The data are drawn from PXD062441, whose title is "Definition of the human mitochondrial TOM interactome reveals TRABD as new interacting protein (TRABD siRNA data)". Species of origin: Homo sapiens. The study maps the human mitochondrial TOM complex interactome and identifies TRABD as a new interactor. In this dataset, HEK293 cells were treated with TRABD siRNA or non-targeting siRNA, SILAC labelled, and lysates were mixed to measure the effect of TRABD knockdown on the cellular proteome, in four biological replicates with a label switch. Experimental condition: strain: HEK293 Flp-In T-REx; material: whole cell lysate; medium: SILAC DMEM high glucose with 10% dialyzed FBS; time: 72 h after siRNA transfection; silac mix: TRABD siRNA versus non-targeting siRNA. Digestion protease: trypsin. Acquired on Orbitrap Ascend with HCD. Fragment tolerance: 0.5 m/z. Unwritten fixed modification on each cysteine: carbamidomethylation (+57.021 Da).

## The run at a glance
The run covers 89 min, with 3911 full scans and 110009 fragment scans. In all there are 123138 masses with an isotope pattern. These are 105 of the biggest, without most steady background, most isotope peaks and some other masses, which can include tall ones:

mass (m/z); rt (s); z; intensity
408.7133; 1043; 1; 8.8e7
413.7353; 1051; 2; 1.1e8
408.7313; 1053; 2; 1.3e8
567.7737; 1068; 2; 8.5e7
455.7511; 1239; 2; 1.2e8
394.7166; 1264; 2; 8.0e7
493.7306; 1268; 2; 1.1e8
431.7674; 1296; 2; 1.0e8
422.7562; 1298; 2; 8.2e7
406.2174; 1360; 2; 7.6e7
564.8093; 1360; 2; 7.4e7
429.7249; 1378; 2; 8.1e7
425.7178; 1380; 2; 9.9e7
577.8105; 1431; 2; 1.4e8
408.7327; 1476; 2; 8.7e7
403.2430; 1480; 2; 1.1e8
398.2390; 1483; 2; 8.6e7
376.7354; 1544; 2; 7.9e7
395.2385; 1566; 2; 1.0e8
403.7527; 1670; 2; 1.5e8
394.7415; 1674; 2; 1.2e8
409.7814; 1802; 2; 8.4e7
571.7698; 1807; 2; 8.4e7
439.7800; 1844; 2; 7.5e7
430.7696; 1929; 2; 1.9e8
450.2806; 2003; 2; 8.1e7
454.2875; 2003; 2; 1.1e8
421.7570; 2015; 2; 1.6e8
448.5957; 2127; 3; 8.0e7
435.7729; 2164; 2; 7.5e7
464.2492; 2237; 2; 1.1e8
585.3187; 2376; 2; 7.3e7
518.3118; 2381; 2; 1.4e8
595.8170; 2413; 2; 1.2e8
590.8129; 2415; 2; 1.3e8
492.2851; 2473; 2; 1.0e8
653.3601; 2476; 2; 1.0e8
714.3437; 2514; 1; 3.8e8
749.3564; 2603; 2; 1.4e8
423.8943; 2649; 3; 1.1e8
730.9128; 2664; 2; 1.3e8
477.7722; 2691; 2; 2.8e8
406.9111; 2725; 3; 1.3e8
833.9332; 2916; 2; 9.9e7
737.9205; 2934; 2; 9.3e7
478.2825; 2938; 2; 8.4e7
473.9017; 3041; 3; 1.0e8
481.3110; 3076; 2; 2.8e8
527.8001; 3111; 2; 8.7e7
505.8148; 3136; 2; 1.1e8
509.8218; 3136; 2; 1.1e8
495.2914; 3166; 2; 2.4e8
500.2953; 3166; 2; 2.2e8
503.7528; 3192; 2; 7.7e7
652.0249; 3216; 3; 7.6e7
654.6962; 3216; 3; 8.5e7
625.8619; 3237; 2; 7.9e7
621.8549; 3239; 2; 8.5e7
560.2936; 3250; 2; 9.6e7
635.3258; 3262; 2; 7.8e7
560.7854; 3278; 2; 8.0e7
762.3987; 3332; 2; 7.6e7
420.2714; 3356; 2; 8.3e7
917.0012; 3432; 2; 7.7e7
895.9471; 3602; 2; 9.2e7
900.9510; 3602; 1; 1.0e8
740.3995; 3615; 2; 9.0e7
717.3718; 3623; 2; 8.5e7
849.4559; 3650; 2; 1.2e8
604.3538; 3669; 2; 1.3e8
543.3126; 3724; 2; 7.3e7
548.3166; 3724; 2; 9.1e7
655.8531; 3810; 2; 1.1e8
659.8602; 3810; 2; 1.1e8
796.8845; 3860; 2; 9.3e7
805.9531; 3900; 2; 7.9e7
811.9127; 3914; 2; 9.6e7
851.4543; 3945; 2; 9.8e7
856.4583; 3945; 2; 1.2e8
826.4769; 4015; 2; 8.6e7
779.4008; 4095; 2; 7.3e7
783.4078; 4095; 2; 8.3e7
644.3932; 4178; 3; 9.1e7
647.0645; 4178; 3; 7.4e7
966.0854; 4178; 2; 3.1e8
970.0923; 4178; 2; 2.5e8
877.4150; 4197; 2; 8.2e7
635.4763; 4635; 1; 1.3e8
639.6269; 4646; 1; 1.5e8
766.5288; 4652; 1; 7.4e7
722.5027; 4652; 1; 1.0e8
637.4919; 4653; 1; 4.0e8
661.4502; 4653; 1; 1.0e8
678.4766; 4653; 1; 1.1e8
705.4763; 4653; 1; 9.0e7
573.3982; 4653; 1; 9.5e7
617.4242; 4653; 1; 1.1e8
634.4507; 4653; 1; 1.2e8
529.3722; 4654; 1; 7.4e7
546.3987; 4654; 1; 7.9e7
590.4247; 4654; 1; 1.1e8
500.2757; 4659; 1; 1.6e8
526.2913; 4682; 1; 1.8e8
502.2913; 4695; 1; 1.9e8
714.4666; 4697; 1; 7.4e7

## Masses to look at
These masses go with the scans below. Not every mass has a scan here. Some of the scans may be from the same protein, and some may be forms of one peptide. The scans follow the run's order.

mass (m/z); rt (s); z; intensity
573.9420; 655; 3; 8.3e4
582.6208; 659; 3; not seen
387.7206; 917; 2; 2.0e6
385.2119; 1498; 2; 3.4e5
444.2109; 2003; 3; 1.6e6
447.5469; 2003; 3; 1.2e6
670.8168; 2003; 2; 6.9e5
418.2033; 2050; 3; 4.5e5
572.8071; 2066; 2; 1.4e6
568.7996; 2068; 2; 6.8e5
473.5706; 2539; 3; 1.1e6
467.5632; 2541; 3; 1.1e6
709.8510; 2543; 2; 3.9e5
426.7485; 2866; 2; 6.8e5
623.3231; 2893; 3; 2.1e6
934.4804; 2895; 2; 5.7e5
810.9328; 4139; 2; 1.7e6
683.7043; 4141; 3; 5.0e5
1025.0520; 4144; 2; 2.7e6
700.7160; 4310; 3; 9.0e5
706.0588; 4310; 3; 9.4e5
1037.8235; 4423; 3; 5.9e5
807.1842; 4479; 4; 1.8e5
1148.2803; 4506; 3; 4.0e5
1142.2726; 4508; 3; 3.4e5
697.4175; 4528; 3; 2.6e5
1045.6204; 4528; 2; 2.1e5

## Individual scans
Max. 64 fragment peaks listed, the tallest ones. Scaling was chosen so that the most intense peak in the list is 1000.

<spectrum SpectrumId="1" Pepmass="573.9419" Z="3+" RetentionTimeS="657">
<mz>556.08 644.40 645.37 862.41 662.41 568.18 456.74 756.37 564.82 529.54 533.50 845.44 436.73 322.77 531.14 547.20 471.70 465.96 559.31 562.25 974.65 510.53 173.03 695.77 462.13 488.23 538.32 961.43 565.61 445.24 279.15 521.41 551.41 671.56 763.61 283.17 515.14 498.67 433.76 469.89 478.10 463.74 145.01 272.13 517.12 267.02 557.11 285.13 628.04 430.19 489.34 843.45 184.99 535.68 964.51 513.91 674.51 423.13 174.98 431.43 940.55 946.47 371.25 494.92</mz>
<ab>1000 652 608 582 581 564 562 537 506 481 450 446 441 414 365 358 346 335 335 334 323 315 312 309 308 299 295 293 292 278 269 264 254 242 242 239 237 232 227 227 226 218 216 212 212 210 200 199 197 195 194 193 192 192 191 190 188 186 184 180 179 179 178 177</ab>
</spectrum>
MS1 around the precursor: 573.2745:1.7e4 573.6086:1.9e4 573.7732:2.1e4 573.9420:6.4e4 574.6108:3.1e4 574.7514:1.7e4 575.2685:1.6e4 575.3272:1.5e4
Best hit: KPENSAESNTEETKR (0.99)
Identified fragments:
y1: 174.98
y4: 533.50
b5-H2O or y9-H2O++: 538.32
y9++: 547.20
prec-H2O+++: 568.18
y5: 662.41
b7: 756.37
y6: 763.61
b8: 843.45
y8: 964.51

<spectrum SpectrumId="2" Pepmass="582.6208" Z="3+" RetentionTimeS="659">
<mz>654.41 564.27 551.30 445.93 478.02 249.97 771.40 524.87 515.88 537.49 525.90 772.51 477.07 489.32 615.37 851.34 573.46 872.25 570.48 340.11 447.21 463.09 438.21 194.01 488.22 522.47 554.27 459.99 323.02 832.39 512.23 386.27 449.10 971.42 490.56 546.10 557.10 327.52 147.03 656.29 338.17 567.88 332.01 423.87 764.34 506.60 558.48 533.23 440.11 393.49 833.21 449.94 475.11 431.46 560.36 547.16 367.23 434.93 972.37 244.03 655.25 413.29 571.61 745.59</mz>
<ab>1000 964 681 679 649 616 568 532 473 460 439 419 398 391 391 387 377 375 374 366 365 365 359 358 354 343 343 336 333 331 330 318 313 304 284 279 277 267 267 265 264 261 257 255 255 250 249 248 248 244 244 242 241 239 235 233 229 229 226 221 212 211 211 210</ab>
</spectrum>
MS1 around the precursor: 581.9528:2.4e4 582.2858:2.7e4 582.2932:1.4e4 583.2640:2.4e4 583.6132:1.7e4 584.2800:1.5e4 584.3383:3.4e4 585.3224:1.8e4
Best hit: unidentified

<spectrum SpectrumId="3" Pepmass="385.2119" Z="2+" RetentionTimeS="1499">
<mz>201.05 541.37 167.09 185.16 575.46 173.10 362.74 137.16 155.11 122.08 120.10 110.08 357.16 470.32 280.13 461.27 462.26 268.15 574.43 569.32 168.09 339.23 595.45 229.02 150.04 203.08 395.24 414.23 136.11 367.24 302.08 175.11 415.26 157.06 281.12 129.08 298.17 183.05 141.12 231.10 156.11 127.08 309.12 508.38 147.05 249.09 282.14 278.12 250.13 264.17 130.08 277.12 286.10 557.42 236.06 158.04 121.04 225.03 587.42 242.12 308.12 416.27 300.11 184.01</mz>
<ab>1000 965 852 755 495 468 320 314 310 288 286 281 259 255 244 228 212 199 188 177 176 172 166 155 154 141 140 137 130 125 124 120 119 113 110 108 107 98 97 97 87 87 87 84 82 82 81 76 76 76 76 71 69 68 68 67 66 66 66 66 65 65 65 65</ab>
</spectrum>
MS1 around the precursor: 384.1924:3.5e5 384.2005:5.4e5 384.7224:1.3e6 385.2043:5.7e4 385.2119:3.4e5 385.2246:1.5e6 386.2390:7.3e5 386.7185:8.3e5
Best hit: SLDDALK[Label:13C(6)15N(2)] (0.95)
Identified fragments:
y1-H2O: 137.16
y1: 155.11
a2: 173.10
b2-H2O: 183.05
b2: 201.05
y2: 268.15
b3-H2O: 298.17
y3: 339.23
y5: 569.32

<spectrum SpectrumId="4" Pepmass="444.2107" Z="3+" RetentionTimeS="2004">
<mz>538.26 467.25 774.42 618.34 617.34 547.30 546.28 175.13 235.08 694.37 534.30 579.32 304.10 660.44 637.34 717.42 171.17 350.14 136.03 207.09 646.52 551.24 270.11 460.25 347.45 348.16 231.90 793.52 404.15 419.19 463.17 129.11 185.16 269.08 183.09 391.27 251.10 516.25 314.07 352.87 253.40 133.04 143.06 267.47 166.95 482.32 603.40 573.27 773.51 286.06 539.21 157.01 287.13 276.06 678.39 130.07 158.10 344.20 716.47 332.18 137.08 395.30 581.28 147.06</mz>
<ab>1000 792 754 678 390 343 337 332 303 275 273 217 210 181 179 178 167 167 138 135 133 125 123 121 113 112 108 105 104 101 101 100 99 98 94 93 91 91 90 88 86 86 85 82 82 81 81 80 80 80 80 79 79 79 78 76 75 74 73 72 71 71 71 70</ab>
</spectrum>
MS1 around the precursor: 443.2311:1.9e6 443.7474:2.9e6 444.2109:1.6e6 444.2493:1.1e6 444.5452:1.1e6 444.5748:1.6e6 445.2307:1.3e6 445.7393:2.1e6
Best hit: DPHLACVAYER (0.99)
Identified fragments:
immonium Y: 136.03
y1: 175.13
a2: 185.16
y2: 304.10
b3-H2O: 332.18
b3: 350.14
b4: 463.17
y3: 467.25
b5-H2O: 516.25
b5: 534.30
y4: 538.26
y4 M+1: 539.21
y5: 637.34
b6: 694.37
b7: 793.52

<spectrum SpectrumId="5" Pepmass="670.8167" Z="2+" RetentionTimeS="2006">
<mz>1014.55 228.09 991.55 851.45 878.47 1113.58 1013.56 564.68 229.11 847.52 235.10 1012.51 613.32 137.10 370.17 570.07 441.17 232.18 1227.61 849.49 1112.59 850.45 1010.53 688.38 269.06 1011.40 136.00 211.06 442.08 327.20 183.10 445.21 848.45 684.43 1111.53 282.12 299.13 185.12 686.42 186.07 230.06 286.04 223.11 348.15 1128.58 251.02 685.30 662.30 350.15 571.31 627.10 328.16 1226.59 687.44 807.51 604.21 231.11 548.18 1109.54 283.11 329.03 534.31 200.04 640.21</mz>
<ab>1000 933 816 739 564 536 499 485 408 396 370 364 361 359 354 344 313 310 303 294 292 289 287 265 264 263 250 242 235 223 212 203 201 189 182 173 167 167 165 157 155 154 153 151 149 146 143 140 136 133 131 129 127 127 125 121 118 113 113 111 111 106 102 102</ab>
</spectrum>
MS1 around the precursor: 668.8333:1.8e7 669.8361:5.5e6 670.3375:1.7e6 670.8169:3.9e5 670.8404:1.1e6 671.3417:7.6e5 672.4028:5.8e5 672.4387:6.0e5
Relative to scan 4, the neutral mass is about 10.01 Da heavier. Shared peaks include that scan's b3 and b5. Shifted by that mass: scan 4's y4 to 548.18.
Best hit: DPHLACVAYER[Label:13C(6)15N(4)] (0.99)
Identified fragments:
immonium Y: 136.00
y1 or a2: 185.12
b3: 350.15
b4-H2O: 445.21
b5: 534.31
y4: 548.18
y9++: 564.68
y10++: 613.32
y6: 807.51
y7: 878.47
y8: 991.55
y9-NH3: 1111.53
y9: 1128.58

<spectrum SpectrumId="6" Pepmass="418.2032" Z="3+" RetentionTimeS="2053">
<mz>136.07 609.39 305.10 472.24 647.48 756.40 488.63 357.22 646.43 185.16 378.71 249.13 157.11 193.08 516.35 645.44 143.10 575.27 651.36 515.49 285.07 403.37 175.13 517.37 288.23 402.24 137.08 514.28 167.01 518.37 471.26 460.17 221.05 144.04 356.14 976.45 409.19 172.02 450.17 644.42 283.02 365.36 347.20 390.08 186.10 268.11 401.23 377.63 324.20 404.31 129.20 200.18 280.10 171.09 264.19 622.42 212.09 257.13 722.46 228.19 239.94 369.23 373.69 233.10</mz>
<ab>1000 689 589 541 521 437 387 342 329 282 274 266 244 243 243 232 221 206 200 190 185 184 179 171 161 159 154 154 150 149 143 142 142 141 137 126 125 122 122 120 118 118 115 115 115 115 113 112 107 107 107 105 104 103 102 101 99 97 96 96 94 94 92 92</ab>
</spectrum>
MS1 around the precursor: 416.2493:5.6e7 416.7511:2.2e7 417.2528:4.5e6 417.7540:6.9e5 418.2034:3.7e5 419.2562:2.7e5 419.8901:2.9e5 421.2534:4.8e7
Best hit: LYGYFHDATR[Label:13C(6)15N(4)] (0.99)
Identified fragments:
immonium Y: 136.07
y1: 185.16
a2: 249.13
y5++: 305.10
y3: 357.22
y6++: 378.71
y7++: 460.17
y4: 472.24
y8++: 488.63
y5: 609.39
b5: 644.42
y6: 756.40
y8: 976.45

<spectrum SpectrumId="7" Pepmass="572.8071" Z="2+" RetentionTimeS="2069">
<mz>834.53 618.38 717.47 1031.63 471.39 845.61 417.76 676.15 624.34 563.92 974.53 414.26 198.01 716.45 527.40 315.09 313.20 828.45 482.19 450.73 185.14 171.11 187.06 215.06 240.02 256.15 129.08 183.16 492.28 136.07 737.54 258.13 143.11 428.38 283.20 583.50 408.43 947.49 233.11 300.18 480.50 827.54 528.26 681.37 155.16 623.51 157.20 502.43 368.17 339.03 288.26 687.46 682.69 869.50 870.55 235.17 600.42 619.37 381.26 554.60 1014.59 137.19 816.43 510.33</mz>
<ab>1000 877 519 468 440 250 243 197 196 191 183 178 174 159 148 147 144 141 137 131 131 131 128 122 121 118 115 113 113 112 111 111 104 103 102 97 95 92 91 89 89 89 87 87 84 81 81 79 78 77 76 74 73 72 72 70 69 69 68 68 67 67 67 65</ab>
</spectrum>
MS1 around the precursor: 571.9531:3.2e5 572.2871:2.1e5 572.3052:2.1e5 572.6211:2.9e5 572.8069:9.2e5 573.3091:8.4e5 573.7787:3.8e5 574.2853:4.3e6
Best hit: LGEQVFGTTGK[Label:13C(6)15N(2)] (0.99)
Identified fragments:
a2: 143.11
y1: 155.16
b2: 171.11
b3: 300.18
y3: 313.20
y4: 414.26
b4: 428.38
y5: 471.39
b5-NH3: 510.33
b5: 527.40
prec-H2O++: 563.92
y6-H2O: 600.42
y6: 618.38
y6 M+1: 619.37
y7: 717.47
y8-H2O: 827.54
y8-NH3: 828.45
y8: 845.61
y9: 974.53
y10-NH3: 1014.59
y10: 1031.63

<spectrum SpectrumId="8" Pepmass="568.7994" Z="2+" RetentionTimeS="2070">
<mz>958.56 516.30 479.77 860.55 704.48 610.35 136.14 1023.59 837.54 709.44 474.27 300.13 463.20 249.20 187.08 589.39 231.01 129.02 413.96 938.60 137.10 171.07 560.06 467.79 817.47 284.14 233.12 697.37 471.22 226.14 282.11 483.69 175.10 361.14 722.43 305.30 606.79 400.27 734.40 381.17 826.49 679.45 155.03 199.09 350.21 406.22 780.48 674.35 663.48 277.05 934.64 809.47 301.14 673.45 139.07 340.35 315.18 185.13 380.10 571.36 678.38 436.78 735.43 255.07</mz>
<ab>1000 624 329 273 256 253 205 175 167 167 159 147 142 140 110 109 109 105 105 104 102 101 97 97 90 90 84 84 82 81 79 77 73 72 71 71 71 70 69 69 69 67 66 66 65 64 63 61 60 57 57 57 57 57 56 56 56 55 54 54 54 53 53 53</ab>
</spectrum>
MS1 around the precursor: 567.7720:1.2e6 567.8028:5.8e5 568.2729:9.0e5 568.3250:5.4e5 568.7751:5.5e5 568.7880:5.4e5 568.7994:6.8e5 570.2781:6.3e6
Compared with scan 7, this peptide measures about 8.02 Da lighter. Shared peaks include scan 7's b2 and b3. Shifted by that mass: scan 7's y3 to 305.30, y4 to 406.22, y5 to 463.20, y6 to 610.35, y7 to 709.44.
Best hit: LGEQVFGTTGK (0.99)
Identified fragments:
y1-H2O: 129.02
b2: 171.07
y2-NH3: 187.08
b3-H2O: 282.11
b3: 300.13
y3: 305.30
a4: 400.27
y4: 406.22
y5: 463.20
prec-H2O++: 560.06
y6: 610.35
b6: 674.35
y7: 709.44
y8: 837.54
y10: 1023.59

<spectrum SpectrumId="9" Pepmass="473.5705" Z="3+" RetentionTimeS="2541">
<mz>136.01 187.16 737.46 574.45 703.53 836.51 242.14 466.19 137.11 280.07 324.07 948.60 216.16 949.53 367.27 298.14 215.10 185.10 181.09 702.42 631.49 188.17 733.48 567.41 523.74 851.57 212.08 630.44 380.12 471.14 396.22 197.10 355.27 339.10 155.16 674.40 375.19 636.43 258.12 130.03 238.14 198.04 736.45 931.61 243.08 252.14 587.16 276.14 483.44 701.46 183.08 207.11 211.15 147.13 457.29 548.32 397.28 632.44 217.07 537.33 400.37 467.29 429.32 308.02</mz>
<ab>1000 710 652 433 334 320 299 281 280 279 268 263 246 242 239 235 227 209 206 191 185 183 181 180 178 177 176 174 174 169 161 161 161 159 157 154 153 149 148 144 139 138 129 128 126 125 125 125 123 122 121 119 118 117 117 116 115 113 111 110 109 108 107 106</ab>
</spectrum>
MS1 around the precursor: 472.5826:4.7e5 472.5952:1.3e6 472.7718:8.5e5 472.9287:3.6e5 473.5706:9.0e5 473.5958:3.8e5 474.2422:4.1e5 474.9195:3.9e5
Best hit: YCFPNYVGR[Label:13C(6)15N(4)]PK[Label:13C(6)15N(2)] (0.99)
Identified fragments:
immonium Y: 136.01
y1: 155.16
y2: 252.14
b2: 324.07
y4-H2O: 457.29
b3: 471.14
y9++: 548.32
y5: 574.45
y6: 737.46
y7: 851.57
y8: 948.60

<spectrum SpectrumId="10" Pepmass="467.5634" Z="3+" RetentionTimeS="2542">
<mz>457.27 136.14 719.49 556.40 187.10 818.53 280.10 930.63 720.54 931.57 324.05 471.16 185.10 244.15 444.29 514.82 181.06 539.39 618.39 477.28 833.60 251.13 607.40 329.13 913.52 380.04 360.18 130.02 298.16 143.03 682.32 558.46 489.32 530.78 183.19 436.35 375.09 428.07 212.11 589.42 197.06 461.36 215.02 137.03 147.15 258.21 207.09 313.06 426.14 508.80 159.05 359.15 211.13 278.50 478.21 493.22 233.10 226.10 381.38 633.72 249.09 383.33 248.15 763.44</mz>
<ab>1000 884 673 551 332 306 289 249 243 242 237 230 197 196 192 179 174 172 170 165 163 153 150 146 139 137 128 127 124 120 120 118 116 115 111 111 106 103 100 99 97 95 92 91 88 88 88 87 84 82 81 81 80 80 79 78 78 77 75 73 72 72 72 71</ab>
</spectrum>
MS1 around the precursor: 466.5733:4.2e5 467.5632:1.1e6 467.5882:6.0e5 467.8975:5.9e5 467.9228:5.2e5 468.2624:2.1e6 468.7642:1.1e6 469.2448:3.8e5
Relative to scan 9, this peptide measures about 18.02 Da lighter. The peaks in common include that scan's b2 and b3. Moved by the same mass: that scan's y5 to 556.40, y6 to 719.49, y7 to 833.60, y8 to 930.63.
Best hit: YCFPNYVGRPK (0.99)
Identified fragments:
immonium Y: 136.14
y1: 147.15
y2-H2O: 226.10
y2: 244.15
b2: 324.05
y6++ or y9+++: 360.18
y3-NH3: 383.33
y4: 457.27
b3: 471.16
y9++ or y5-NH3: 539.39
y5: 556.40
b5: 682.32
y6: 719.49
y6 M+1: 720.54
y7: 833.60
y8-NH3: 913.52
y8: 930.63

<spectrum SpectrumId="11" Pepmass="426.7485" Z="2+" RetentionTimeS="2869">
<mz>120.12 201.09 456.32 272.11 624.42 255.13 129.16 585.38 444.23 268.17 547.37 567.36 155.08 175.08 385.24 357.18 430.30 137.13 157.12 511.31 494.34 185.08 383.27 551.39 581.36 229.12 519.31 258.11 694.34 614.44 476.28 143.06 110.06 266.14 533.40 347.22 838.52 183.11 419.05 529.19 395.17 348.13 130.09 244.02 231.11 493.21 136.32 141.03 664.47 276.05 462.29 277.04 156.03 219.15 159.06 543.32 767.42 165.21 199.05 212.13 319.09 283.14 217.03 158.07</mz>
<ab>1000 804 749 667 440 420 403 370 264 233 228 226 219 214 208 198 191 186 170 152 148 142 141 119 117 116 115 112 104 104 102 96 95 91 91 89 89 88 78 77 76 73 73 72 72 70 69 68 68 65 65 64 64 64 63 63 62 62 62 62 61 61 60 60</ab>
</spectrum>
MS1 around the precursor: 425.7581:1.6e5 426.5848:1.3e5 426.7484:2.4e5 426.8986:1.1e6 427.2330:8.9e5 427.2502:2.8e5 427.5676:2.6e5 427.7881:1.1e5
Best hit: DLLQDLK[Label:13C(6)15N(2)] (0.95)
Identified fragments:
y1-H2O: 137.13
y1: 155.08
a2: 201.09
b2-NH3: 212.13
b2: 229.12
y2: 268.17
y3: 383.27
y4-H2O: 493.21
y4-NH3: 494.34
y4: 511.31
b5-H2O: 567.36
b5: 585.38
y5: 624.42

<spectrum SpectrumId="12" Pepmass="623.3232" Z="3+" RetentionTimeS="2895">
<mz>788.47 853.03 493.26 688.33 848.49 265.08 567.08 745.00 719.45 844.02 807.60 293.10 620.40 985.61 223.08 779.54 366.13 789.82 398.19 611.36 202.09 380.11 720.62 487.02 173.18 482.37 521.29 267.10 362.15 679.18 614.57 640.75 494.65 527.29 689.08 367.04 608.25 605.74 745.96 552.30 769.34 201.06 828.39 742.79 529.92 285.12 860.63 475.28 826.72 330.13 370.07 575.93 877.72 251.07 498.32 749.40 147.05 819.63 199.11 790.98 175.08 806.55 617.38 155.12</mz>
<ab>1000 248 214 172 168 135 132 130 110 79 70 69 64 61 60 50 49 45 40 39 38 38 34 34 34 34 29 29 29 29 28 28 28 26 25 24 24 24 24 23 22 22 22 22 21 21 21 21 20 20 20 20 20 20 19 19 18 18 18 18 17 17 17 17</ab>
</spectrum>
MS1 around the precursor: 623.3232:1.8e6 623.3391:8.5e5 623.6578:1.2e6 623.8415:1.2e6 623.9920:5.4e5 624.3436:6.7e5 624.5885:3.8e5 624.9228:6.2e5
Best hit: YESLELCR[Label:13C(6)15N(4)]PVLQQGR[Label:13C(6)15N(4)] (0.99)
Identified fragments:
a2: 265.08
b2: 293.10
b3-H2O: 362.15
b3: 380.11
b4-H2O: 475.28
b4: 493.26
y4: 498.32
y9++: 567.08
y5: 611.36
y11++: 688.33
y12++: 745.00
y13++: 788.47
y7: 807.60
y14++: 853.03

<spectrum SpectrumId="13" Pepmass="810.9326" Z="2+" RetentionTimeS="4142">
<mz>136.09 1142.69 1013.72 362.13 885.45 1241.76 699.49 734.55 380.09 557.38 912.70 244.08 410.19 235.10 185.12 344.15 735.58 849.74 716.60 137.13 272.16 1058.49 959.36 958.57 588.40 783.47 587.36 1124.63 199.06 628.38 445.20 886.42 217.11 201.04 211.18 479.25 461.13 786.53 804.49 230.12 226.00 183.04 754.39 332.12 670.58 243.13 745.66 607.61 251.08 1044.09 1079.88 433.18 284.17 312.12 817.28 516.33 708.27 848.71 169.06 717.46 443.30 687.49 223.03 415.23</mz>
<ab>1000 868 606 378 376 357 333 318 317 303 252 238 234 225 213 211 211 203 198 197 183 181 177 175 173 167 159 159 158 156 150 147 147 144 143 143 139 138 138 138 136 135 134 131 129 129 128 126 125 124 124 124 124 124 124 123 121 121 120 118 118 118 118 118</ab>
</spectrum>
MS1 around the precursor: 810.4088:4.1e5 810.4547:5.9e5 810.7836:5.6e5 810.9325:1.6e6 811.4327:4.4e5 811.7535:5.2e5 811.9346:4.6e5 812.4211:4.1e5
Best hit: ESYVETELIFALAK[Label:13C(6)15N(2)] (0.99)
Identified fragments:
immonium Y: 136.09
b2-H2O: 199.06
b2: 217.11
y2: 226.00
b3-H2O: 362.13
b3: 380.09
y4: 410.19
b4-H2O: 461.13
b4: 479.25
y5: 557.38
y6: 670.58
y7: 783.47
y8: 912.70
y9: 1013.72
y10-H2O: 1124.63
y10: 1142.69
y11: 1241.76

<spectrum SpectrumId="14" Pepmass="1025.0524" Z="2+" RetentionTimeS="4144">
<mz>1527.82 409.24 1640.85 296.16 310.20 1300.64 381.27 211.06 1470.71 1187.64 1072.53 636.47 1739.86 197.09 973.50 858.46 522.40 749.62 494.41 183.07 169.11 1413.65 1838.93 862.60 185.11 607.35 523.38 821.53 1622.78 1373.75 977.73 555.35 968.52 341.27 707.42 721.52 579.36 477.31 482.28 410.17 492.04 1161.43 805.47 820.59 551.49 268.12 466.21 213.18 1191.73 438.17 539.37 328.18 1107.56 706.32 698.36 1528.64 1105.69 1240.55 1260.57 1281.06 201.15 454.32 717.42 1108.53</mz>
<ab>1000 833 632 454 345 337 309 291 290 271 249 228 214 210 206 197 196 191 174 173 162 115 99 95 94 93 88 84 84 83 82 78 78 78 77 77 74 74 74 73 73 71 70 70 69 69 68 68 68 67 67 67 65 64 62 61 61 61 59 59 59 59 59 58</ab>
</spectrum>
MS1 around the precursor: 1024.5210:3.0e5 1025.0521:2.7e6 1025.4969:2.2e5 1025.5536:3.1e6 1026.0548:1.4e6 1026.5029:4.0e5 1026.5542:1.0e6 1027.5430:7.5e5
Best hit: LPVVIGGLLDVDCSEDVIK[Label:13C(6)15N(2)] (0.99)
Identified fragments:
a2: 183.07
b2: 211.06
y2: 268.12
b3: 310.20
a4: 381.27
b4: 409.24
b4 M+1: 410.17
y4: 482.28
a5: 494.41
b5: 522.40
b5 M+1: 523.38
a6: 551.49
b6: 579.36
b7: 636.47
y6: 698.36
y12++: 707.42
a8: 721.52
b8: 749.62
y7: 858.46
b9: 862.60
y18++: 968.52
y8: 973.50
b10: 977.73
y9: 1072.53
y10: 1187.64
b12: 1191.73
y11: 1300.64
y12: 1413.65
y13: 1470.71
y14: 1527.82
y14 M+1: 1528.64
y15-H2O: 1622.78
y15: 1640.85
y16: 1739.86
y17: 1838.93

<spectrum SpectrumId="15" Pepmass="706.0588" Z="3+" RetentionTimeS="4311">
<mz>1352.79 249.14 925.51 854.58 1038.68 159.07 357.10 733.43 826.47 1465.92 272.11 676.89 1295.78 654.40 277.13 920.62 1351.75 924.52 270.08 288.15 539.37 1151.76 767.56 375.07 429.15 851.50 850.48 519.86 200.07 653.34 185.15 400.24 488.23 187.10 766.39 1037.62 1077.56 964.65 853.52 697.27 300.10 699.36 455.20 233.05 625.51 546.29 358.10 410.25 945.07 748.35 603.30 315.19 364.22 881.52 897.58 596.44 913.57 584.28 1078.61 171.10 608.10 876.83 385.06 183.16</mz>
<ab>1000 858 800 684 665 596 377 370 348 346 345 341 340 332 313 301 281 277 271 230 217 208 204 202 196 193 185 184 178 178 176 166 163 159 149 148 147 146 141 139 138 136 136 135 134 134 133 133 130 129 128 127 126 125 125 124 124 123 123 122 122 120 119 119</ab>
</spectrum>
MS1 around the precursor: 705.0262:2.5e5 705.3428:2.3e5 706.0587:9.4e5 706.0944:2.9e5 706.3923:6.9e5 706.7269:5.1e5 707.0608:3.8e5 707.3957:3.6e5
Best hit: LYSTWIGGSILASLDTFK[Label:13C(6)15N(2)]K[Label:13C(6)15N(2)] (0.99)
Identified fragments:
immonium W: 159.07
a2: 249.14
b2: 277.13
b3: 364.22
y9++: 519.86
y4: 539.37
b11++: 596.44
y5: 654.40
y13++: 676.89
y14++: 733.43
y6: 767.56
y15++: 826.47
a8: 850.48
y7: 854.58
b17++: 913.57
y17++: 920.62
y8: 925.51
y9: 1038.68
y10: 1151.76
y12: 1295.78
y13: 1352.79
y14: 1465.92

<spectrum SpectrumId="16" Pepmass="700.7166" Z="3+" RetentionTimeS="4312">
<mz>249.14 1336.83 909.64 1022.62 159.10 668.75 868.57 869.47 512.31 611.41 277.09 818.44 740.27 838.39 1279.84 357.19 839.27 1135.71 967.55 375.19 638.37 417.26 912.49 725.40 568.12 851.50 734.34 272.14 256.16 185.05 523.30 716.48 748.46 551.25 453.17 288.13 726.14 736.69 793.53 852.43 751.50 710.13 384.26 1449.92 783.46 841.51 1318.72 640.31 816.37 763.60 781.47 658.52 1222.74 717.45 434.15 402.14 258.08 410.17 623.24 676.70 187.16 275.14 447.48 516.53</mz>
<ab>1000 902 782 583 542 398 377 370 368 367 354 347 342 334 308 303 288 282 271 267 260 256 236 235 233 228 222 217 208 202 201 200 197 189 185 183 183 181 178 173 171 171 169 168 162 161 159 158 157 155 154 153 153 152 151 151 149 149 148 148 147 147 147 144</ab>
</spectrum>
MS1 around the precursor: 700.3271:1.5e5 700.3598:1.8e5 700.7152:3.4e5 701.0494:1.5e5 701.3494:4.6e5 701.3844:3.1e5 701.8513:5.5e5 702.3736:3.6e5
Compared with scan 15, the neutral mass is about 16.03 Da lighter. The peaks in common include that scan's b2. Moved by the same mass: scan 15's y4 to 523.30, y5 to 638.37, y6 to 751.50, y7 to 838.39, y8 to 909.64.
Best hit: LYSTWIGGSILASLDTFKK (0.99)
Identified fragments:
immonium W: 159.10
a2: 249.14
y2: 275.14
b2: 277.09
y4: 523.30
y5: 638.37
y12++: 640.31
y13++: 668.75
y14-H2O++: 716.48
y14++: 725.40
y6-NH3: 734.34
y6: 751.50
a7: 793.53
y15++: 818.44
y7: 838.39
y8: 909.64
y17++: 912.49
y9: 1022.62
y10: 1135.71
y11: 1222.74
y12: 1279.84
y13: 1336.83
y14: 1449.92

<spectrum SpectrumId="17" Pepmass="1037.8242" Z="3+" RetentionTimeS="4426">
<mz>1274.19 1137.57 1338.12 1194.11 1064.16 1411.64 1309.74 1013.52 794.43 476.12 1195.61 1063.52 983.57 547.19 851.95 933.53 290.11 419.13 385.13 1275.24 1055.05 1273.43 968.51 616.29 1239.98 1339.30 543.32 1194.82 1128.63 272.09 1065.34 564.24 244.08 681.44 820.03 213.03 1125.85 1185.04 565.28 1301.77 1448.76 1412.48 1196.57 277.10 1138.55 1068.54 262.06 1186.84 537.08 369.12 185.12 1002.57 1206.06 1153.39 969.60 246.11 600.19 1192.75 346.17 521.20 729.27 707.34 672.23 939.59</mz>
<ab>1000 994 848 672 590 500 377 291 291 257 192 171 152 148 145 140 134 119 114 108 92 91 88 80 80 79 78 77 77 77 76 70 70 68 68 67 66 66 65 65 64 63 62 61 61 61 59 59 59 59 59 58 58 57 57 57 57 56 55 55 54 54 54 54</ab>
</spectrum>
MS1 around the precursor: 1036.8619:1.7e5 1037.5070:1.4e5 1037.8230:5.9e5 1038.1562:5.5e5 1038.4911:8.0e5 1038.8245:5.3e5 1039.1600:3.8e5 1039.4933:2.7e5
Best hit: ECFGACLFTCYDLLR[Label:13C(6)15N(4)]PDVVLETAWR[Label:13C(6)15N(4)] (0.99)
Identified fragments:
y1: 185.12
a2: 262.06
b2: 290.11
b3-H2O: 419.13
b4-H2O: 476.12
y4: 543.32
b5-H2O: 547.19
y5: 672.23
y11++: 681.44
b6-H2O: 707.34
y13++: 794.43
y14++: 851.95
y15++: 933.53
y8: 983.57
y16++: 1013.52
y17-H2O++: 1055.05
y17++: 1064.16
b9-H2O: 1068.54
y18-H2O++: 1128.63
y18++: 1137.57
y19++: 1194.11
y10: 1195.61
y10 M+1: 1196.57
y20++: 1274.19
y21++: 1309.74
y22++: 1338.12
y23++: 1411.64

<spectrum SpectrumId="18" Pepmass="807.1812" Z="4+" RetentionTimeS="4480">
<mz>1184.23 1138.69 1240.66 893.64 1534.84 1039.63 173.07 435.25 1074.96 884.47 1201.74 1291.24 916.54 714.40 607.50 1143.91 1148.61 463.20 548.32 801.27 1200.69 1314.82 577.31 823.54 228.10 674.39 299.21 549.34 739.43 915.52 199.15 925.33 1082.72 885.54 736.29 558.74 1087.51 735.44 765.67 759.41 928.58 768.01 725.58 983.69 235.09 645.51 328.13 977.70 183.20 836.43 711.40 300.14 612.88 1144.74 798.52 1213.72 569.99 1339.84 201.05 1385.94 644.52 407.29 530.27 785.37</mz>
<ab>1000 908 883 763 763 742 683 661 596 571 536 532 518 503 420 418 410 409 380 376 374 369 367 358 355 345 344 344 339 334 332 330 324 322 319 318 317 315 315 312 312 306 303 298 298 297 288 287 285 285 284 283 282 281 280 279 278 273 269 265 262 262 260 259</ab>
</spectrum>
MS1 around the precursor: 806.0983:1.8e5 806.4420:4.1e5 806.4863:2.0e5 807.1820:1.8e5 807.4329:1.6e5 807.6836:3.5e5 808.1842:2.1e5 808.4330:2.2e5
Best hit: TVYALPTIAFAFVCHPSVLPIYSELK[Label:13C(6)15N(2)]DR[Label:13C(6)15N(4)] (0.99)
Identified fragments:
a2: 173.07
b2-H2O: 183.20
b2: 201.05
y2: 300.14
a4: 407.29
b4: 435.25
b5-H2O: 530.27
b5: 548.32
y4: 549.34
y9++: 569.99
y16+++: 644.52
b6: 645.51
y18-H2O+++ or y18-NH3+++: 711.40
y13++: 768.01
y14++: 836.43
y23+++: 893.64
y15++: 916.54
y7: 928.58
y17++: 1039.63
y18++: 1074.96
y9: 1138.69
b11 or y19++: 1148.61
y20++: 1184.23
y21++: 1240.66
y22++: 1291.24
y23++: 1339.84
y13: 1534.84

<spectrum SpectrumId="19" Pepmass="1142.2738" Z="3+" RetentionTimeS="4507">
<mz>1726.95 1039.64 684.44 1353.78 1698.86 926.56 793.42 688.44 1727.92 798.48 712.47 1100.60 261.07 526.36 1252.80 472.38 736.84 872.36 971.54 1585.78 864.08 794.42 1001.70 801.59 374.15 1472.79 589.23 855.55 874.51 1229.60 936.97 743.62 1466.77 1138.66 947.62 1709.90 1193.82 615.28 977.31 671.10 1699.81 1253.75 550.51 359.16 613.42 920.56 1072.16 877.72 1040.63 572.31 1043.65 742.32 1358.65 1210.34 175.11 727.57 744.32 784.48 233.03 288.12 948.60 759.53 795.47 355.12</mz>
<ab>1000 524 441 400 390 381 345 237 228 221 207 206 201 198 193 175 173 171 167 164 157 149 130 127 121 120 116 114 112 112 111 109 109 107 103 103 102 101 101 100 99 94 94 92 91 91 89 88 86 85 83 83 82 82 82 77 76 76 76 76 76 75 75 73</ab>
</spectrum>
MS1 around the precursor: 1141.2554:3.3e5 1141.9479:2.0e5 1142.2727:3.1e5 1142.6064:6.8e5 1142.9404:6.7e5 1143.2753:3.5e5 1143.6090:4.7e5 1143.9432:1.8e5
Best hit: KGQVLSVCVEEENIIPYITNVLQNPDLALR (0.99)
Identified fragments:
y1: 175.11
y2: 288.12
y3: 359.16
y4: 472.38
b5: 526.36
b6: 613.42
b11++: 615.28
y6: 684.44
b7: 712.47
b13++: 736.84
b14-H2O++: 784.48
b14++: 793.42
y7: 798.48
y15++: 864.08
b8: 872.36
y16++: 920.56
y8: 926.56
b9: 971.54
y17++: 977.31
y9: 1039.64
y9 M+1: 1040.63
b10: 1100.60
y10: 1138.66
b21++: 1193.82
b11: 1229.60
y11: 1252.80
y11 M+1: 1253.75
y12: 1353.78
b12: 1358.65
y13: 1466.77
b13: 1472.79
b14: 1585.78
b15: 1698.86
b15 M+1: 1699.81
y15: 1726.95
y15 M+1: 1727.92

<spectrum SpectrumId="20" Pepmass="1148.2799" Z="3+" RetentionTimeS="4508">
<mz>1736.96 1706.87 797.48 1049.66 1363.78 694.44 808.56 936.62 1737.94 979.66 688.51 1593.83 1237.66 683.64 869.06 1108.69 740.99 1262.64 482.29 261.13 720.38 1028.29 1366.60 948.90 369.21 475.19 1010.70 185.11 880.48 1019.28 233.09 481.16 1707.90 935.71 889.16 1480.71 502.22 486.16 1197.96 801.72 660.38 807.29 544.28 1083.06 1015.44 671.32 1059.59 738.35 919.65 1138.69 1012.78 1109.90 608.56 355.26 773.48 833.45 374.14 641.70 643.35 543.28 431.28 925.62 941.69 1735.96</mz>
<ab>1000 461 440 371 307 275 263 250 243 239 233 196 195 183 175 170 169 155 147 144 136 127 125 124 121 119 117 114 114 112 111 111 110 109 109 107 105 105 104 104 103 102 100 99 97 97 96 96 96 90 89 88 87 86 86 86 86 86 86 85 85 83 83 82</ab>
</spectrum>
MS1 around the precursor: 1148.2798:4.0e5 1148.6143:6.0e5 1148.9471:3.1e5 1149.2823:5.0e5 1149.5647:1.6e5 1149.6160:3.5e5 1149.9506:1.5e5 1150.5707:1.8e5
Best hit: K[Label:13C(6)15N(2)]GQVLSVCVEEENIIPYITNVLQNPDLALR[Label:13C(6)15N(4)] (0.99)
Identified fragments:
y1: 185.11
y3: 369.21
y4: 482.29
y6: 694.44
b7: 720.38
b13++: 740.99
b14++: 797.48
y7: 808.56
y15++: 869.06
b8: 880.48
y16++: 925.62
y8: 936.62
b9: 979.66
y9: 1049.66
b10: 1108.69
b21++: 1197.96
b11: 1237.66
y11: 1262.64
y12: 1363.78
b13: 1480.71
b14: 1593.83
b15: 1706.87
b15 M+1: 1707.90
y15: 1736.96
y15 M+1: 1737.94

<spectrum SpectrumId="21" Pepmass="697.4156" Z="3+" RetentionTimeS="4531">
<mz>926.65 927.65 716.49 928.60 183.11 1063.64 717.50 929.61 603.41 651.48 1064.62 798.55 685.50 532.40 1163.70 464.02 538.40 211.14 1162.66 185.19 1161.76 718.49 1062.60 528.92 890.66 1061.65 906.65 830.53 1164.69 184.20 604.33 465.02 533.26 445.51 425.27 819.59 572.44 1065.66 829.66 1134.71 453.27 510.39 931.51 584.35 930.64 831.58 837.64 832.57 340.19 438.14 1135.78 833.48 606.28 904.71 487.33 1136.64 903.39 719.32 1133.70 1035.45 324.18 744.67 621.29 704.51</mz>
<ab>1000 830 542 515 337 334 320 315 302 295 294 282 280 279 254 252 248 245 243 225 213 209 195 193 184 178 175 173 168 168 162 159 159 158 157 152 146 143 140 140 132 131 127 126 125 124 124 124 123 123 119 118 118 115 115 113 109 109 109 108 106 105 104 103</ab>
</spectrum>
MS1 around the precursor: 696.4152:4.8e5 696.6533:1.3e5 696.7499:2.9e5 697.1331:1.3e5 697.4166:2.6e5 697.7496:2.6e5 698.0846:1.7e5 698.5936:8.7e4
Best hit: TPIIIIPAATTSLITMLNAK[Label:13C(6)15N(2)] (0.90)
Identified fragments:
y3: 340.19
b4: 425.27
y4: 453.27
a5: 510.39
b5: 538.40
y5: 584.35
b6: 651.48
y6: 685.50
y7: 798.55
b8 or b16++: 819.59
b9: 890.66
b12-H2O: 1161.76

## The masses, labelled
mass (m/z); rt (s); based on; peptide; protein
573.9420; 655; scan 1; KPENSAESNTEETKR; SAAL1
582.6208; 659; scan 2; unassigned; -
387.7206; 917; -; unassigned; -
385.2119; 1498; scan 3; SLDDALK[Label:13C(6)15N(2)]; DHFR (or a close relative)
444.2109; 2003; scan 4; DPHLACVAYER; CLTC (or a close relative)
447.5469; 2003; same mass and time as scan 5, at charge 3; DPHLACVAYER[Label:13C(6)15N(4)]; CLTC (or a close relative)
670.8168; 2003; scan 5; DPHLACVAYER[Label:13C(6)15N(4)]; CLTC (or a close relative)
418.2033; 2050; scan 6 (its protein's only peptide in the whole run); LYGYFHDATR[Label:13C(6)15N(4)]; AURKA (rests on one peptide)
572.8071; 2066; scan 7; LGEQVFGTTGK[Label:13C(6)15N(2)]; SLC38A1
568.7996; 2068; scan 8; LGEQVFGTTGK; SLC38A1
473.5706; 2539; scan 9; YCFPNYVGR[Label:13C(6)15N(4)]PK[Label:13C(6)15N(2)]; ACTR1A (or a close relative)
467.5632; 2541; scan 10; YCFPNYVGRPK; ACTR1A (or a close relative)
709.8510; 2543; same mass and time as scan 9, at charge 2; YCFPNYVGR[Label:13C(6)15N(4)]PK[Label:13C(6)15N(2)]; ACTR1A (or a close relative)
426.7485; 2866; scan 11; DLLQDLK[Label:13C(6)15N(2)]; CDC73 (or a close relative)
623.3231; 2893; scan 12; YESLELCR[Label:13C(6)15N(4)]PVLQQGR[Label:13C(6)15N(4)]; CLTC
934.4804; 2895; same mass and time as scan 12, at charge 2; YESLELCR[Label:13C(6)15N(4)]PVLQQGR[Label:13C(6)15N(4)]; CLTC
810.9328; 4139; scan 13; ESYVETELIFALAK[Label:13C(6)15N(2)]; CLTC
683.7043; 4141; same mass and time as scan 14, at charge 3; LPVVIGGLLDVDCSEDVIK[Label:13C(6)15N(2)]; CLTC
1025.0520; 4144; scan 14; LPVVIGGLLDVDCSEDVIK[Label:13C(6)15N(2)]; CLTC
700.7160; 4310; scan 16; LYSTWIGGSILASLDTFKK; ACTR1A (or a close relative)
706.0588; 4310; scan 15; LYSTWIGGSILASLDTFK[Label:13C(6)15N(2)]K[Label:13C(6)15N(2)]; ACTR1A (or a close relative)
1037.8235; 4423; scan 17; ECFGACLFTCYDLLR[Label:13C(6)15N(4)]PDVVLETAWR[Label:13C(6)15N(4)]; CLTC
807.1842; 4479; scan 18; TVYALPTIAFAFVCHPSVLPIYSELK[Label:13C(6)15N(2)]DR[Label:13C(6)15N(4)]; SLC38A1
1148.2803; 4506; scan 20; K[Label:13C(6)15N(2)]GQVLSVCVEEENIIPYITNVLQNPDLALR[Label:13C(6)15N(4)]; CLTC
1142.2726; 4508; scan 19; KGQVLSVCVEEENIIPYITNVLQNPDLALR; CLTC
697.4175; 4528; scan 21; TPIIIIPAATTSLITMLNAK[Label:13C(6)15N(2)]; CDC73
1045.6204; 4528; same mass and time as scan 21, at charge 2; TPIIIIPAATTSLITMLNAK[Label:13C(6)15N(2)]; CDC73

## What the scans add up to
- Scans 4, 5, 12, 13, 14, 17, 19 and 20: 6 peptides of Clathrin heavy chain 1 (CLTC, Q00610). These scans cover residues 321-350, 430-444, 812-830, 913-923, 1166-1179 and 1564-1588 of its 1675 residues. 1 of the peptides could also come from a close relative.
- Scans 7, 8 and 18: 2 peptides of Sodium-coupled neutral amino acid symporter 1 (SLC38A1, Q9H2H9). These scans cover residues 137-147 and 275-302 of its 487 residues.
- Scans 9, 10, 15 and 16: 2 peptides of Alpha-centractin (ACTR1A, P61163). These scans cover residues 33-43 and 337-355 of its 376 residues. Each could also come from a close relative.
- Scans 11 and 21: 2 peptides of Parafibromin (CDC73, Q6P1J9). These scans cover residues 359-385 of its 531 residues. 1 of the peptides could also come from a close relative.